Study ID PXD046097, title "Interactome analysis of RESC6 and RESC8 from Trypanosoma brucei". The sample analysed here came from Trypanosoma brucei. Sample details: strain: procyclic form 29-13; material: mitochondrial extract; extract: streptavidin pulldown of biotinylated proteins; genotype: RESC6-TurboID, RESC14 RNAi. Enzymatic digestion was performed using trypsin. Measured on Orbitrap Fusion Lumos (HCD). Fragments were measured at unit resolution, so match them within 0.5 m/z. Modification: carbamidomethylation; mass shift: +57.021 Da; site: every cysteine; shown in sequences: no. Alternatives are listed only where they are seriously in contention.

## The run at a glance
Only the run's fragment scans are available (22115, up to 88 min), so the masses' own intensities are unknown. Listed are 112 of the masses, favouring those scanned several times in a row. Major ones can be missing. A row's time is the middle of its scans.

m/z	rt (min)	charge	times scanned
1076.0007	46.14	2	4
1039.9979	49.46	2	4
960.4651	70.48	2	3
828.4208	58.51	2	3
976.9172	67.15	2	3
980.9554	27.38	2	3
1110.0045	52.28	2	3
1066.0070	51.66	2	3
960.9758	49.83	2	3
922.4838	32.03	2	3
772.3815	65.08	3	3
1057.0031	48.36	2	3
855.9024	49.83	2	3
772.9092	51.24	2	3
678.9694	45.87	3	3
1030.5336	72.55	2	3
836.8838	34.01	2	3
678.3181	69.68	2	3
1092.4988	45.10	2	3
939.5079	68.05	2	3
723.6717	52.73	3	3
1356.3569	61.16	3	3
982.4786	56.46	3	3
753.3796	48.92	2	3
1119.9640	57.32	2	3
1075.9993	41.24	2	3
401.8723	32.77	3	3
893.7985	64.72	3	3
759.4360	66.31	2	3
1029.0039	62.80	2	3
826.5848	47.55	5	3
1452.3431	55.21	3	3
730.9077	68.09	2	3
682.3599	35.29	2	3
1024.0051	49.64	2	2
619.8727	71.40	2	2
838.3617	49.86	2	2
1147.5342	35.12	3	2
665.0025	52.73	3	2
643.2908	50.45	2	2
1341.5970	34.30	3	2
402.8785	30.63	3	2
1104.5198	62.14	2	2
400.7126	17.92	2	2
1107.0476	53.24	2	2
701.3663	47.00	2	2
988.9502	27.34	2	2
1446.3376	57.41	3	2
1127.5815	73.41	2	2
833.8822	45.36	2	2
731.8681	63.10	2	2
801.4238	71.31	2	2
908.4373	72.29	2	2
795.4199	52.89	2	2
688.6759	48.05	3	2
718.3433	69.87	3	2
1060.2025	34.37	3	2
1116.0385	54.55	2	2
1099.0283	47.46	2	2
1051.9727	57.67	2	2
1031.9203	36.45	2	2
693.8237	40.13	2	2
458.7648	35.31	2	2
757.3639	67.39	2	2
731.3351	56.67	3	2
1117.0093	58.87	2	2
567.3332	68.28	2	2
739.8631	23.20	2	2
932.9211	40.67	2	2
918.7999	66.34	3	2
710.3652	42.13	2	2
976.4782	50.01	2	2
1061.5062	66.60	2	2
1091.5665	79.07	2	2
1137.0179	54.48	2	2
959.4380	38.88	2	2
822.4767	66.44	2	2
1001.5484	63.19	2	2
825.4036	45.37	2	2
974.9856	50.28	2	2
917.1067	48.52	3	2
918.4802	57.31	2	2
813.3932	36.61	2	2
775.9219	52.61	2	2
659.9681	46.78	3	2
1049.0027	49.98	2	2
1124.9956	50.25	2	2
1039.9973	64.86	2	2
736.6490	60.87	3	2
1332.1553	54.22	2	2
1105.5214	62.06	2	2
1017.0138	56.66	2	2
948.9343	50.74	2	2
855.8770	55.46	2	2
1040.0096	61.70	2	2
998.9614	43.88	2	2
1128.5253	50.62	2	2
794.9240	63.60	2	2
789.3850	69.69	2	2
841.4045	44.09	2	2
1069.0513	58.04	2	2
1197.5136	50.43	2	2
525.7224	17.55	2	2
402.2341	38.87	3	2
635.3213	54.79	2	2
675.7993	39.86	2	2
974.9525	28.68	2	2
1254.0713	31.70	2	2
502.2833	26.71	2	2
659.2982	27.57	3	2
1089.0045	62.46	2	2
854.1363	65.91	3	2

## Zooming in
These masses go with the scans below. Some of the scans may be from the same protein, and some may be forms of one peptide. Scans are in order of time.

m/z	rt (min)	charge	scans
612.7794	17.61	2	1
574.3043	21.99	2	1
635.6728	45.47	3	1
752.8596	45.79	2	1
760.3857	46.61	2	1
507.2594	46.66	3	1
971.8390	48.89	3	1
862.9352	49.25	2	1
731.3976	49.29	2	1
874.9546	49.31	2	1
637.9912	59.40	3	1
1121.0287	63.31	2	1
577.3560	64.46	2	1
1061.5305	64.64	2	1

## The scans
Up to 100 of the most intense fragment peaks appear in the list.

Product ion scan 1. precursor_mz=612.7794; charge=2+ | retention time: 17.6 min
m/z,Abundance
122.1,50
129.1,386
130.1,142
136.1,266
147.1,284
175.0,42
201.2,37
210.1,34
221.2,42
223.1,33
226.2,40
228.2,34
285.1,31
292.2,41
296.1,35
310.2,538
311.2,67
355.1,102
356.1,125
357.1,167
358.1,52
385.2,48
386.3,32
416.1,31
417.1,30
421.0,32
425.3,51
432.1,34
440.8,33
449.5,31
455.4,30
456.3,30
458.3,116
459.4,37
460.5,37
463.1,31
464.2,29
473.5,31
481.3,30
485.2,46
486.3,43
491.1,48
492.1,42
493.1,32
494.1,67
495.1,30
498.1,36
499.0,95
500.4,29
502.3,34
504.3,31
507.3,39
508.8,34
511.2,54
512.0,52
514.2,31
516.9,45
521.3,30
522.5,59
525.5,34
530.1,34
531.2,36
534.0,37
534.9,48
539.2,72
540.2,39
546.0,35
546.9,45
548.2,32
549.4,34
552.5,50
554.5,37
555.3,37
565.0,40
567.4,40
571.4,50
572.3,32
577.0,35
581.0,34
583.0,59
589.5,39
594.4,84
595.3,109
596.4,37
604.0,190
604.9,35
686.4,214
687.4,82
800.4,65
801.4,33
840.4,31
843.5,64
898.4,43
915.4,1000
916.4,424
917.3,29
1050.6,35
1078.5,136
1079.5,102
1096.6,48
Ions assigned:
y1 +K	147.1
y2 +Y	310.2
y4 +ND	539.2
y7 +GED	840.4
y8++ +R	499.0
b3 +VER	385.2
b5 +GE	571.4
b6 +D	686.4
b7 +N	800.4
b8 +D	915.4
b8++	458.3
b9 +Y	1078.5
y1-H2O	129.1
y2-H2O	292.2
b8-NH3	898.4
a2	201.2
parent-H2O++	604.0
Y immonium	136.1
b6 13C	687.4
b7 13C	801.4
b8 13C	916.4
b9 13C	1079.5
Candidates:
1. VERGEDNDYK (0.99)

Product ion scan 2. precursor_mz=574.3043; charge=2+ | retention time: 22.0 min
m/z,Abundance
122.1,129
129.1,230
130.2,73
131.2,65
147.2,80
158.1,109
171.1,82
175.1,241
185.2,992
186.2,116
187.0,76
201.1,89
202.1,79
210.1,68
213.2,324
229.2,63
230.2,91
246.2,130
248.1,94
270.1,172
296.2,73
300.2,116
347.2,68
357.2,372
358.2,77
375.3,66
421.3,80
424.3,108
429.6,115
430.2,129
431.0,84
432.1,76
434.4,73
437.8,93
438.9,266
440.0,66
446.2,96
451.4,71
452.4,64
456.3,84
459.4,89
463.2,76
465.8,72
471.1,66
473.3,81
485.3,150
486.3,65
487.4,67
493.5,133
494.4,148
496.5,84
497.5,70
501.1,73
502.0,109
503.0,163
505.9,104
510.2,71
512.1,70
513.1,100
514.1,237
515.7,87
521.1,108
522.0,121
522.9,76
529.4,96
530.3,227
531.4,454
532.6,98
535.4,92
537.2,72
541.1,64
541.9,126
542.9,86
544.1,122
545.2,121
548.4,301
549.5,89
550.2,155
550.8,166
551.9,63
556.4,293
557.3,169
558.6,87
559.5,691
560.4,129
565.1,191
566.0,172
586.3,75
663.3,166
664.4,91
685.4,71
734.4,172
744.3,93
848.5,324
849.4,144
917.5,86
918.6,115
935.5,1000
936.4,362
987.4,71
Ions assigned:
y1 +K	147.2
y2 +T	248.1
y3 +V	347.2
y4 +S	434.4
y6 +GG	548.4
y7 +D	663.3
y8 +A	734.4
y9 +N	848.5
y10 +S	935.5
b2 +VI	213.2
b3 +S	300.2
b5 +NA	485.3
y1-H2O	129.1
y2-H2O	230.2
y5-H2O	473.3
y10-H2O	917.5
a2	185.2
b5 13C	486.3
y6 13C	549.5
y7 13C	664.4
y9 13C	849.4
y10 13C	936.4
Candidates:
1. VISNADGGSVTK (0.99)

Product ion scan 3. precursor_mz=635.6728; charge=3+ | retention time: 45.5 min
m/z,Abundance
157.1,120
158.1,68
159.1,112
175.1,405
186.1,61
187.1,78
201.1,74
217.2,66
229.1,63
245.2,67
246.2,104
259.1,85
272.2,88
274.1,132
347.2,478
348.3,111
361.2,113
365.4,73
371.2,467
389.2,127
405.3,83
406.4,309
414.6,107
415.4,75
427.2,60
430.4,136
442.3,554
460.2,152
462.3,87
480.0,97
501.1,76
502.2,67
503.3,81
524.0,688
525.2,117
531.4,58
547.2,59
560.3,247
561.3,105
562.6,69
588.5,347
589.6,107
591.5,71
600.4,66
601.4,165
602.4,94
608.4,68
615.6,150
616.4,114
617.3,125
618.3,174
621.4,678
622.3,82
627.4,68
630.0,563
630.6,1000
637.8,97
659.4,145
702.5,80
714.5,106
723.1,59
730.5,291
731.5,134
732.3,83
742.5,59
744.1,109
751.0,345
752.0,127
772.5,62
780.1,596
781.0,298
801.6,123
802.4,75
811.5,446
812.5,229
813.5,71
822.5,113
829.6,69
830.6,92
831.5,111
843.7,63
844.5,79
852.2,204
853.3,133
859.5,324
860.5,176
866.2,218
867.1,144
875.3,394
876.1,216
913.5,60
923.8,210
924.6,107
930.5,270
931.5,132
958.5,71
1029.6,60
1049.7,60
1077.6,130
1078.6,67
Ions assigned:
y1 +R	175.1
y2 +A	246.2
y3 +T	347.2
y4 +D	462.3
y5 +R	618.3
y6 +L	731.5
y9++ +AFP	524.0
y10++ +E	588.5
y12++ +VE	702.5
y13++ +P	751.0
y14++ +T	801.6
y15++ +F	875.3
b3 +RFT	405.3
b5 +PV	601.4
b6 +E	730.5
b7 +E	859.5
b7++	430.4
b8 +A	930.5
b9 +F	1077.6
b13++	780.1
b14++ +T	830.6
y1-H2O	157.1
y5-H2O	600.4
y6-NH3	714.5
y7-NH3	811.5
y8-NH3	958.5
y9-NH3	1029.6
b8-NH3	913.5
a7	831.5
b15++ or y15-H2O++	866.2
parent-H2O+++	630.0
y7-NH3 13C	812.5
b7 13C	860.5
b8 13C	931.5
b9 13C	1078.6
Candidates:
1. RFTPVEEAFPLRDTAR (0.99)

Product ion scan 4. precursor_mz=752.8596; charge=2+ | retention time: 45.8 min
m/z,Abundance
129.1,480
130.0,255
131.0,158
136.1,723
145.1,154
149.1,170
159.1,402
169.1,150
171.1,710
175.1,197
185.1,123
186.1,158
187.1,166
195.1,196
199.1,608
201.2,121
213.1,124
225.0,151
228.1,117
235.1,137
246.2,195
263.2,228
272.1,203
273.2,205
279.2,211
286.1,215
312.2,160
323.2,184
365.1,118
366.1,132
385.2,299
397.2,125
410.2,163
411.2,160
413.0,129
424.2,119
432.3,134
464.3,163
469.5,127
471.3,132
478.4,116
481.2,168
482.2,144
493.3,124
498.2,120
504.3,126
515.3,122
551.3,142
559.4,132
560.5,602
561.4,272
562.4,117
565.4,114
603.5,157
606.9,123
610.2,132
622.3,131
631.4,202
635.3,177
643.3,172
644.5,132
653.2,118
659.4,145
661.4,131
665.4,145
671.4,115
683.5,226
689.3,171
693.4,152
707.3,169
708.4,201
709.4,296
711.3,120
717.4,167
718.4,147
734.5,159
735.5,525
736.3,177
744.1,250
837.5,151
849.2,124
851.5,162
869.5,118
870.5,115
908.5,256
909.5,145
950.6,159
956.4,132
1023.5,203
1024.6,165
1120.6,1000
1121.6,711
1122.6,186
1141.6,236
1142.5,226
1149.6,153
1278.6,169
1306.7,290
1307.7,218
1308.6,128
Ions assigned:
y1 +R	175.1
y2 +P	272.1
y5 +CYL	708.4
y6 +E	837.5
y7 +A	908.5
y8 +D	1023.5
y9 +P	1120.6
y11 +AD	1306.7
b2 +VV	199.1
b5-H2O	464.3
a2	171.1
b4 or y3	385.2
parent-H2O++	744.1
Y immonium	136.1
y7 13C	909.5
y8 13C	1024.6
y9 13C	1121.6
y11 13C	1307.7
Candidates:
1. VVADPDAECYLPR (0.99)

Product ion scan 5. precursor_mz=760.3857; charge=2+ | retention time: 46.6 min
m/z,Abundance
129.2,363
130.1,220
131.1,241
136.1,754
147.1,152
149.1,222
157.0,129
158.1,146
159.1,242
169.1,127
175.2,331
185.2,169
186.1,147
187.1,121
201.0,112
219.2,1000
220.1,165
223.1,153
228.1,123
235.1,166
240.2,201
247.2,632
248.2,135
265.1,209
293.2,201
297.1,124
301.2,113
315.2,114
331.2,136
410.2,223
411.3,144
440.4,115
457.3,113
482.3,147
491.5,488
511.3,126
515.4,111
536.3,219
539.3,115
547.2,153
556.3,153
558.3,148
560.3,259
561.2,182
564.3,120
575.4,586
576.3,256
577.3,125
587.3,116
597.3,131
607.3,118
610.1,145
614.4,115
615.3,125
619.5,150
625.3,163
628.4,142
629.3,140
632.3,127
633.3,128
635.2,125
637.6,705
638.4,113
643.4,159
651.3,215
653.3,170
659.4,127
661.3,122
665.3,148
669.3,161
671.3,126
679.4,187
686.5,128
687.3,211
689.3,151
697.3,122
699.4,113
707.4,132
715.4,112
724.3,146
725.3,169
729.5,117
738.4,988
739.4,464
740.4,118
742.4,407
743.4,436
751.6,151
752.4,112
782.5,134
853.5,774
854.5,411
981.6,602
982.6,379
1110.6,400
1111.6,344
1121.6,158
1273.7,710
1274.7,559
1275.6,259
Ions assigned:
y1 +R	175.2
y3 +GV	331.2
y5 +PF	575.4
y6 +Y	738.4
y7 +D	853.5
y8 +K	981.6
y8++	491.5
y9 +E	1110.6
y10 +Y	1273.7
y10++	637.6
b2 +FV	247.2
b3 +Y	410.2
b4 +E	539.3
b6 +KD	782.5
y5-NH3	558.3
a2	219.2
a4	511.3
parent-H2O++	751.6
Y immonium	136.1
y5 13C	576.3
y6 13C	739.4
y7 13C	854.5
y8 13C	982.6
y9 13C	1111.6
y10 13C	1274.7
Candidates:
1. FVYEKDYPFGVR (0.99)

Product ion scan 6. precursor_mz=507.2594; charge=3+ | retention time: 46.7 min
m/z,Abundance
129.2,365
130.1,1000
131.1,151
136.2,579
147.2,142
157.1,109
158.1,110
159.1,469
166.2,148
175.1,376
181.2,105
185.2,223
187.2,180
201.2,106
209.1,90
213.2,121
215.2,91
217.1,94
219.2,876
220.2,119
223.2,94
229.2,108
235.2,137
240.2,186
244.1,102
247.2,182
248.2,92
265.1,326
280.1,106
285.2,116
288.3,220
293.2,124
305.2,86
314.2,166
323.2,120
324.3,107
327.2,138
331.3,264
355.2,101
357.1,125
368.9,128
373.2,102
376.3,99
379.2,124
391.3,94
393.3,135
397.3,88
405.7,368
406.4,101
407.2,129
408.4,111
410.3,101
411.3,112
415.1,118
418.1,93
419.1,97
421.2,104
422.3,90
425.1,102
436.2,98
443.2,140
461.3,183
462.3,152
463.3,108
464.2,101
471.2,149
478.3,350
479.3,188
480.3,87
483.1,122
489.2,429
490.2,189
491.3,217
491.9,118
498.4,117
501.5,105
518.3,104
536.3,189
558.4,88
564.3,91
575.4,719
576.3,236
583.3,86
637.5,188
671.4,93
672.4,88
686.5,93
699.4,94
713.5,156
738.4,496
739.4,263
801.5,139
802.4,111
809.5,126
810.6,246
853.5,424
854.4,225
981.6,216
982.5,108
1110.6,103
Same neutral mass as scan 5, in a different charge state and at about the same time. Recurring here: scan 5's y3, y5, y6, y7, y8, y8++, y9 and y10++.
Ions assigned:
y1 +R	175.1
y3 +GV	331.3
y4 +F	478.3
y5 +P	575.4
y6 +Y	738.4
y7 +D	853.5
y8 +K	981.6
y8++	491.3
y9 +E	1110.6
y10++ +Y	637.5
b2 +FV	247.2
b3 +Y	410.3
y1-H2O	157.1
y1-NH3	158.1
y4-NH3	461.3
y5-NH3	558.4
b2-H2O	229.2
a2	219.2
Y immonium	136.2
y5 13C	576.3
y6 13C	739.4
y7 13C	854.4
y8 13C	982.5
Candidates:
1. FVYEKDYPFGVR (0.99)

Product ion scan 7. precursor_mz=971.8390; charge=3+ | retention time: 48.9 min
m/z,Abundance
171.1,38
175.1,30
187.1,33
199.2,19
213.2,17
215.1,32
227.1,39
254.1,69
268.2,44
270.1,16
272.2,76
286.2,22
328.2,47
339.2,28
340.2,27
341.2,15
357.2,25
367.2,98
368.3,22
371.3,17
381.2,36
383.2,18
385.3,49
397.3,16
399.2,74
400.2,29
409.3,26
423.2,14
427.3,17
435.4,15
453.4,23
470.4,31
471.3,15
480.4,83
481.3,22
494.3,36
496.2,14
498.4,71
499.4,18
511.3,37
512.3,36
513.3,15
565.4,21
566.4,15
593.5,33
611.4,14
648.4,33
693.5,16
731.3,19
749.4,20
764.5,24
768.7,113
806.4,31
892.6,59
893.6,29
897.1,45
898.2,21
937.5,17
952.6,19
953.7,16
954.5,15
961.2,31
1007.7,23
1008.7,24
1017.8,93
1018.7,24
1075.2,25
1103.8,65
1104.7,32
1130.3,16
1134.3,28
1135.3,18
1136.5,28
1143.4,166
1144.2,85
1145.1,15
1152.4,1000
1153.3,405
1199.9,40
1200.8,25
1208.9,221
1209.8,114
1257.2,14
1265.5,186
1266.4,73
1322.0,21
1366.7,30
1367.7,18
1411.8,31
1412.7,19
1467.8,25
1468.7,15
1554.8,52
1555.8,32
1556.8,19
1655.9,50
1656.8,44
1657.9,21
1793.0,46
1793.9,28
Ions assigned:
y1 +R	175.1
y4 +QYV	565.4
y6 +AQ	764.5
y7 +K	892.6
y8 +D	1007.7
y9 +E	1136.5
y11 +TE	1366.7
y12 +T	1467.8
y13 +S	1554.8
y14 +T	1655.9
y15 +H	1793.0
y15++	897.1
y16++ +Q	961.2
y17++ +L	1017.8
y18++ +D	1075.2
y20++ +PG	1152.4
y20+++	768.7
y21++ +L	1208.9
b2 +VA	171.1
b3 +T	272.2
b4 +I	385.3
b5 +L	498.4
b6 +L	611.4
y20-H2O++	1143.4
b3-H2O	254.1
b4-H2O	367.2
b5-H2O	480.4
b6-H2O	593.5
y22++ or y10	1265.5
b4-H2O 13C	368.3
b5-H2O 13C	481.3
b5 13C	499.4
y7 13C	893.6
y11 13C	1367.7
y12 13C	1468.7
y13 13C	1555.8
y14 13C	1656.8
y15 13C	1793.9
Candidates:
1. VATILLPGDLQHTSTTEEDKAQQYVR (0.99)

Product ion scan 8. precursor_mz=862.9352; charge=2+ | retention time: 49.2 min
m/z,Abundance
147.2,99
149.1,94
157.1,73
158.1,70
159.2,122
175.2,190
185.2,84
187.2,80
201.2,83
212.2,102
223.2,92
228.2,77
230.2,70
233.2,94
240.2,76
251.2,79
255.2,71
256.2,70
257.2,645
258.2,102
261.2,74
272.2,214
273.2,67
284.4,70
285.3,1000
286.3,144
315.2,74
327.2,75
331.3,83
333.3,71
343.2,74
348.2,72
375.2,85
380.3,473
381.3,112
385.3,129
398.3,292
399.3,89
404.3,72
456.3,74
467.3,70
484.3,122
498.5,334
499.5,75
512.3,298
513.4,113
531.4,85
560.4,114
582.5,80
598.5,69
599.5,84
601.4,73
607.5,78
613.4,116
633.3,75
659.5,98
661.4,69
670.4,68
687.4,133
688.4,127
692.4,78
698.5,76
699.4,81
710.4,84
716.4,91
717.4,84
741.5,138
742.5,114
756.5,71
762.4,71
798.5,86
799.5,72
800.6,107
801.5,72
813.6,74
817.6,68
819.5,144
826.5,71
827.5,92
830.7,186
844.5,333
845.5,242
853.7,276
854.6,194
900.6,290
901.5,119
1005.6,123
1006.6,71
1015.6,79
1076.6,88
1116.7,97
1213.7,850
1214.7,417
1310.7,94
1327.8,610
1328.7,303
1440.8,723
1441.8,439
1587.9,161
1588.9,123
Ions assigned:
y1 +R	175.2
y2 +P	272.2
y3 +I	385.3
y4 +I	498.5
y5 +D	613.4
y6 +E	742.5
y7 +A	813.6
y8 +S	900.6
y9 +D	1015.6
y10 +T	1116.7
y11 +P	1213.7
y11++	607.5
y12 +N	1327.8
y13 +I	1440.8
y14 +F	1587.9
b2 +HF	285.3
b3 +I	398.3
b4 +N	512.3
b6 +PT	710.4
y1-H2O	157.1
y2-NH3	255.2
y11-H2O++	598.5
y12-NH3	1310.7
b3-H2O	380.3
b6-H2O	692.4
a2	257.2
a4	484.3
b3-H2O 13C	381.3
b3 13C	399.3
y4 13C	499.5
b4 13C	513.4
y8 13C	901.5
y11 13C	1214.7
y12 13C	1328.7
y13 13C	1441.8
y14 13C	1588.9
Candidates:
1. HFINPTDSAEDIIPR (0.99)

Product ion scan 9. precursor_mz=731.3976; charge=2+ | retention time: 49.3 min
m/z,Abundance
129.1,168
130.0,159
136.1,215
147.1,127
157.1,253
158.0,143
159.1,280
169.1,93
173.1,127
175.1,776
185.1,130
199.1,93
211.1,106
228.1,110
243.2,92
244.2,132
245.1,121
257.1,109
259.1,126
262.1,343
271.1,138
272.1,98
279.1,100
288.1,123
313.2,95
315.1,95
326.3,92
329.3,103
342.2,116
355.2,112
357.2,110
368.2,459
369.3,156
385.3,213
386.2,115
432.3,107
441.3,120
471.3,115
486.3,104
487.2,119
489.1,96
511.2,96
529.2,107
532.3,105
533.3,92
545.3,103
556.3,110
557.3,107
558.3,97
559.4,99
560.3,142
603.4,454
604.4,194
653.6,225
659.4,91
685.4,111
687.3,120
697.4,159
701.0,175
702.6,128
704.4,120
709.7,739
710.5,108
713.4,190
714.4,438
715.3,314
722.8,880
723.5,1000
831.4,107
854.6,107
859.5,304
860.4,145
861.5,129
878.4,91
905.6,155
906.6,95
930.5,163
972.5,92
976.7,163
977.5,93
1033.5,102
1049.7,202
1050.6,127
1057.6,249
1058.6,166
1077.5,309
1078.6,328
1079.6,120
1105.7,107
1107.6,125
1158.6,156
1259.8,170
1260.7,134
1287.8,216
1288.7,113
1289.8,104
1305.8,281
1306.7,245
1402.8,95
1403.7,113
Relative to scan 3, this peptide measures about 443.22 Da lighter. The peaks in common include that scan's b7, b8, b9 and y1. Moved by the same mass, divided by the ion's charge: that scan's y6 to 288.1 (y2 here), y15++ to 653.6 (y11++ here).
Ions assigned:
y1 +R	175.1
y2 +L	288.1
y3 +P	385.3
y4 +F	532.3
y5 +A	603.4
y7 +EE	861.5
y9 +PV	1057.6
y10 +T	1158.6
y11 +F	1305.8
y11++	653.6
b7	859.5
b8 +A	930.5
b9 +F	1077.5
b11 +PL	1287.8
y3-NH3	368.2
b6-NH3	713.4
a1	129.1
parent-H2O++	722.8
y3-NH3 13C	369.3
y5 13C	604.4
b7 13C	860.4
y9 13C	1058.6
y11 13C	1306.7
Candidates:
1. RFTPVEEAFPLR (0.99)

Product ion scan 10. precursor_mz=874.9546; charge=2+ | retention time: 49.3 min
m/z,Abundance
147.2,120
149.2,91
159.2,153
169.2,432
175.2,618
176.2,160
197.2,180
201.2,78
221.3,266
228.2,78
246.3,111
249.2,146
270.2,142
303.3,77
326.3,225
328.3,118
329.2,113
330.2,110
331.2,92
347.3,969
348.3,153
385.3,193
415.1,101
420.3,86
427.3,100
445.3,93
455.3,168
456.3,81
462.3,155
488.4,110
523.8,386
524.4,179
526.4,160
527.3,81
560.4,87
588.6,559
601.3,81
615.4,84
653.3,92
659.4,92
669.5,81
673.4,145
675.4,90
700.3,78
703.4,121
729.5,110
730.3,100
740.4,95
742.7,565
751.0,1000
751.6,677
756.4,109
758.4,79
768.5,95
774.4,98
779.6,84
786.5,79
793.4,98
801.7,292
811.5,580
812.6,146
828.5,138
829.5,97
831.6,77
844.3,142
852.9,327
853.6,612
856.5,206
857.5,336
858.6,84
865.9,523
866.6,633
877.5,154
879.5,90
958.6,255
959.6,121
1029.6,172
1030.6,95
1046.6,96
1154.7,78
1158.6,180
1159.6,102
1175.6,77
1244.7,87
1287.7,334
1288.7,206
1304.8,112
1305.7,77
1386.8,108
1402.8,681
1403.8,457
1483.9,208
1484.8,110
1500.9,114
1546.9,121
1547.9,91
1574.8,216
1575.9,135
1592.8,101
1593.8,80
Compared with scan 3, the neutral mass is about 156.10 Da lighter. Recurring here: that scan's y1, y2, y3, y4, y9++, y10++, y13++ and y14++. Shifted by that mass: that scan's b3 to 249.2 (b2 here), b5 to 445.3 (b4 here), b7 to 703.4 (b6 here), b8 to 774.4 (b7 here).
Ions assigned:
y1 +R	175.2
y2 +A	246.3
y3 +T	347.3
y4 +D	462.3
y7 +PLR	828.5
y8++ +F	488.4
y9 +A	1046.6
y9++	523.8
y10 +E	1175.6
y10++	588.6
y11 +E	1304.8
y12 +V	1403.8
y13 +P	1500.9
y13++	751.0
y14++ +T	801.7
b2 +FT	249.2
b4 +PV	445.3
b6 +EE	703.4
b7 +A	774.4
b11	1287.7
b12 +D	1402.8
b14 +TA	1574.8
y2-H2O	228.2
y5-NH3	601.3
y7-NH3	811.5
y8-NH3	958.6
y9-NH3	1029.6
y10-NH3	1158.6
b3-H2O	328.3
b4-H2O	427.3
b7-H2O	756.4
a2	221.3
a6	675.4
parent-H2O++	865.9
y7-NH3 13C	812.6
y8-NH3 13C	959.6
y9-NH3 13C	1030.6
y10-NH3 13C	1159.6
b11 13C	1288.7
y11 13C	1305.7
b14 13C	1575.9
Candidates:
1. FTPVEEAFPLRDTAR (0.99)

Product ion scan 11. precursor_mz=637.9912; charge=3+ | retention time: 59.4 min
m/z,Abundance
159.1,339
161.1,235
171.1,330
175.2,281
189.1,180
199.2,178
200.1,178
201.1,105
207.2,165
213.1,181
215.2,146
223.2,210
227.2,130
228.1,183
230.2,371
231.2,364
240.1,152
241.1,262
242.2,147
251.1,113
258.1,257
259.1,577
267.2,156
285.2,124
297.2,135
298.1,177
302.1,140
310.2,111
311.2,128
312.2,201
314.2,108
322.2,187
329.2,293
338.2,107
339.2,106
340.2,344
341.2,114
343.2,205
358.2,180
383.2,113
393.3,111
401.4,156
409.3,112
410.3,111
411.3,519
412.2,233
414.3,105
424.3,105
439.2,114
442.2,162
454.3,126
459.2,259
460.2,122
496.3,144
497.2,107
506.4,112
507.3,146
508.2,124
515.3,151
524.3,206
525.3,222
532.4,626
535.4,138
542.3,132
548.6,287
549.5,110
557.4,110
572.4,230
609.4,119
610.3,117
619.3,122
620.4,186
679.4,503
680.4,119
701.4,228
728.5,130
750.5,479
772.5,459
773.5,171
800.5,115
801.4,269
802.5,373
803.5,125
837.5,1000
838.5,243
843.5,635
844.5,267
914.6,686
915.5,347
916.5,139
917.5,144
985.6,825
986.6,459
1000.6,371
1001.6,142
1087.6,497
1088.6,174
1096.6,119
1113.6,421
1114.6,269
Ions assigned:
y1 +R	175.2
y2 +F	322.2
y3 +H	459.2
y3++	230.2
y4 +L	572.4
y5 +E	701.4
y6 +A	772.5
y7 +A	843.5
y8 +A	914.6
y9 +A	985.6
y10 +Q	1113.6
y10++	557.4
y13++ +DNL	728.5
b2 +EE	259.1
b3 +V	358.2
b10++	535.4
b2-H2O	241.1
b3-H2O	340.2
b4-H2O	439.2
y6 13C	773.5
y7 13C	844.5
y8 13C	915.5
y9 13C	986.6
y10 13C	1114.6
Candidates:
1. EEVVDNLQAAAAELHFR (0.99)

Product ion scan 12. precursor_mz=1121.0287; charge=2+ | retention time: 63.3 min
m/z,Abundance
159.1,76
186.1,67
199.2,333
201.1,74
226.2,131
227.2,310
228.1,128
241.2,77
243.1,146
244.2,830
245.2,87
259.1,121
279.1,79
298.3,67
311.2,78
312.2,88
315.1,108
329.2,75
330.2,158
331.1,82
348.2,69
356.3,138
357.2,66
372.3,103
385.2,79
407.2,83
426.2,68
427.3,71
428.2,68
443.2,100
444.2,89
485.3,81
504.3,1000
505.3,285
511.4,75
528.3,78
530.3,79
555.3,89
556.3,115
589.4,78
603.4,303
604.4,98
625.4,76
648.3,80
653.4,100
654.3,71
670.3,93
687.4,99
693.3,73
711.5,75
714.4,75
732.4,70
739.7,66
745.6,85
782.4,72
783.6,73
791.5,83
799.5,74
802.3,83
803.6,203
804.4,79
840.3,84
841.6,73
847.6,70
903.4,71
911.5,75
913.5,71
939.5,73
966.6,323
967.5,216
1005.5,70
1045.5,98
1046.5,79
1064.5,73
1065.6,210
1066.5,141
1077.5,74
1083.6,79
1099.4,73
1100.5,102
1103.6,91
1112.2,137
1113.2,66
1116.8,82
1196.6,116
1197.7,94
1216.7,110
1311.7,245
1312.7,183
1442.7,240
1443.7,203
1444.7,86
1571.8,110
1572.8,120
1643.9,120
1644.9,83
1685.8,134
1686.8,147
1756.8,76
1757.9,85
Ions assigned:
y2 +PK	244.2
y3 +Y	407.2
y4 +P	504.3
y5 +V	603.4
y6 +E	732.4
y7 +A	803.6
y8 +Y	966.6
y9 +V	1065.6
y10 +M	1196.6
y11 +D	1311.7
y12 +M	1442.7
y13 +E	1571.8
y14 +N	1685.8
y15 +A	1756.8
y18++ +LEE	1064.5
b2 +LL	227.2
b3 +E	356.3
b4 +E	485.3
b5 +A	556.3
b6 +N	670.3
b7 +E	799.5
b9 +MD	1045.5
y2-H2O	226.2
y6-H2O	714.4
b6-NH3	653.4
b7-NH3	782.4
b8-NH3	913.5
a2	199.2
a5	528.3
parent-H2O++	1112.2
y4 13C	505.3
y5 13C	604.4
y7 13C	804.4
y8 13C	967.5
b9 13C	1046.5
y9 13C	1066.5
y10 13C	1197.7
y11 13C	1312.7
y12 13C	1443.7
y13 13C	1572.8
y14 13C	1686.8
y15 13C	1757.9
Candidates:
1. LLEEANEMDMVYAEVPYPK (0.99)

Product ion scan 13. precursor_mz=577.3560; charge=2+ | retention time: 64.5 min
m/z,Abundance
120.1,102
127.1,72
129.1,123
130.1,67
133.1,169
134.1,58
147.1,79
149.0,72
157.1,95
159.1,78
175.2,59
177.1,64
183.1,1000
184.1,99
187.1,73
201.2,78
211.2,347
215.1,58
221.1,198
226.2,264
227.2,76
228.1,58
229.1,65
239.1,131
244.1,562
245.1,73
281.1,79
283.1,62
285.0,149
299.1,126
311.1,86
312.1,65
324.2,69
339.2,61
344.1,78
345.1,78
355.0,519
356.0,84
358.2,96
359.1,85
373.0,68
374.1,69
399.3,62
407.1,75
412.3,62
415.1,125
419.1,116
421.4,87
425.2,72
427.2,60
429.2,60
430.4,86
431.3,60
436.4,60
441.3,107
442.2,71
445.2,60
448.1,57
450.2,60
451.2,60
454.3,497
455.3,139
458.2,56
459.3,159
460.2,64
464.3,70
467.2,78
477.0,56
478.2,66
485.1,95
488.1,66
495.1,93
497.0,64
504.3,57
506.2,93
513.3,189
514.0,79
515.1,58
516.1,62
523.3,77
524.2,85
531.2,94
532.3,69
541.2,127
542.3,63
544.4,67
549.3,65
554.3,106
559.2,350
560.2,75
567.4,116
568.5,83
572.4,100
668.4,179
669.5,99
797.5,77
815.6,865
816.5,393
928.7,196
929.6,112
Ions assigned:
y1 +K	147.1
y2 +P	244.1
y4 +PL	454.3
y5 +L	567.4
y6 +T	668.4
y7 +F	815.6
y8 +I	928.7
y9++ +P	513.3
b2 +GA	129.1
b3 +P	226.2
y4-H2O	436.4
F immonium	120.1
y4 13C	455.3
y6 13C	669.5
y7 13C	816.5
y8 13C	929.6
Candidates:
1. GAPIFTLPLPK (0.99)

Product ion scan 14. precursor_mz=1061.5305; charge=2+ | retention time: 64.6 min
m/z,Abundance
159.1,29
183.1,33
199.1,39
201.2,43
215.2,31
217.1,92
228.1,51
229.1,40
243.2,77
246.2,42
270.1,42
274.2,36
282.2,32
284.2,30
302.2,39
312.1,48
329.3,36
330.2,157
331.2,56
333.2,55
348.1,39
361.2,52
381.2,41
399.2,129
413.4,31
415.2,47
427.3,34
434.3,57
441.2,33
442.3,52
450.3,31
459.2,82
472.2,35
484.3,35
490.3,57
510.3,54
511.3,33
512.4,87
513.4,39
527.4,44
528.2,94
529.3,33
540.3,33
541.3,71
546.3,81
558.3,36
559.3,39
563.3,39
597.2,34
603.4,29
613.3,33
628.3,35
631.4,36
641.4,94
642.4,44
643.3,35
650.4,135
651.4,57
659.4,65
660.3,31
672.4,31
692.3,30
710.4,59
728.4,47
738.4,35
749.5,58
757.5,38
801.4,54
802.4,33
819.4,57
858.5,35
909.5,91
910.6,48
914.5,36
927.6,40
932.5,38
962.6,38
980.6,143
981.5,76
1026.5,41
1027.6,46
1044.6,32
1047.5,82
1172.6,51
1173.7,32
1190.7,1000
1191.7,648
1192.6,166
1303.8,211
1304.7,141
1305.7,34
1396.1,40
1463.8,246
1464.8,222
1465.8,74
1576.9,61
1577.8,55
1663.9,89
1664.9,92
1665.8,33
Ions assigned:
y2 +VK	246.2
y3 +S	333.2
y4 +T	434.3
y5 +E	563.3
y6 +S	650.4
y7 +V	749.5
y8 +C	909.5
y9 +A	980.6
y11 +PI	1190.7
y12 +L	1303.8
y13 +C	1463.8
y14 +L	1576.9
y15 +S	1663.9
b2 +TD	217.1
b3 +L	330.2
b4 +E	459.2
b5 +S	546.3
b6 +L	659.4
b7 +C	819.4
b8 +L	932.5
y2-H2O	228.1
y9-H2O	962.6
y11-H2O	1172.6
b2-H2O	199.1
b3-H2O	312.1
b4-H2O	441.2
b5-H2O	528.2
b6-H2O	641.4
b7-H2O	801.4
b8-H2O	914.5
a3	302.2
a6	631.4
b5-H2O 13C	529.3
b6-H2O 13C	642.4
y6 13C	651.4
b6 13C	660.3
b7-H2O 13C	802.4
y8 13C	910.6
y9 13C	981.5
y11 13C	1191.7
y12 13C	1304.7
y13 13C	1464.8
y14 13C	1577.8
y15 13C	1664.9
Candidates:
1. TDLESLCLPIACVSETSVK (0.99)

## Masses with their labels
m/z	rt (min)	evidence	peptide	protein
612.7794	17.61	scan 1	VERGEDNDYK	Tb04.2H8.690
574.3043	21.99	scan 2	VISNADGGSVTK	Trypanosoma Tc-38 (p38) protein domain-containing protein (Q38BH8)
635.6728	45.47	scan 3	RFTPVEEAFPLRDTAR	G domain-containing protein (Q387K3)
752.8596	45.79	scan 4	VVADPDAECYLPR	Trypanosoma Tc-38 (p38) protein domain-containing protein (Q38BH8)
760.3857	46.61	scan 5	FVYEKDYPFGVR	Tb04.2H8.690
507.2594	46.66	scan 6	FVYEKDYPFGVR	Tb04.2H8.690
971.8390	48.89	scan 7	VATILLPGDLQHTSTTEEDKAQQYVR	Tb04.2H8.690
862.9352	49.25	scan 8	HFINPTDSAEDIIPR	Trypanosoma Tc-38 (p38) protein domain-containing protein (Q38BH8)
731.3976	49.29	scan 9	RFTPVEEAFPLR	G domain-containing protein (Q387K3)
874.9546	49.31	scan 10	FTPVEEAFPLRDTAR	G domain-containing protein (Q387K3)
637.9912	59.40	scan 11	EEVVDNLQAAAAELHFR	Trypanosoma Tc-38 (p38) protein domain-containing protein (Q38BH8)
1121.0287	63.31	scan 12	LLEEANEMDMVYAEVPYPK	Tb04.2H8.690
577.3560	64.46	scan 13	GAPIFTLPLPK	Trypanosoma Tc-38 (p38) protein domain-containing protein (Q38BH8)
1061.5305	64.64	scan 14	TDLESLCLPIACVSETSVK	G domain-containing protein (Q387K3)

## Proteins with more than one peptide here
- Scans 1, 5, 6, 7 and 12: 4 peptides of Uncharacterized protein (Tb04.2H8.690, Q583Y4). These scans cover residues 88-97, 319-344, 346-357 and 381-399 of its 448 residues.
- Scans 2, 4, 8, 11 and 13: 5 peptides of Trypanosoma Tc-38 (p38) protein domain-containing protein (Tb10.70.3030, Q38BH8). These scans cover residues 69-106, 116-128 and 139-155 of its 309 residues.
- Scans 3, 9, 10 and 14: 4 peptides of G domain-containing protein (Tb11.03.0660, Q387K3). These scans cover residues 49-64 and 236-254 of its 382 residues.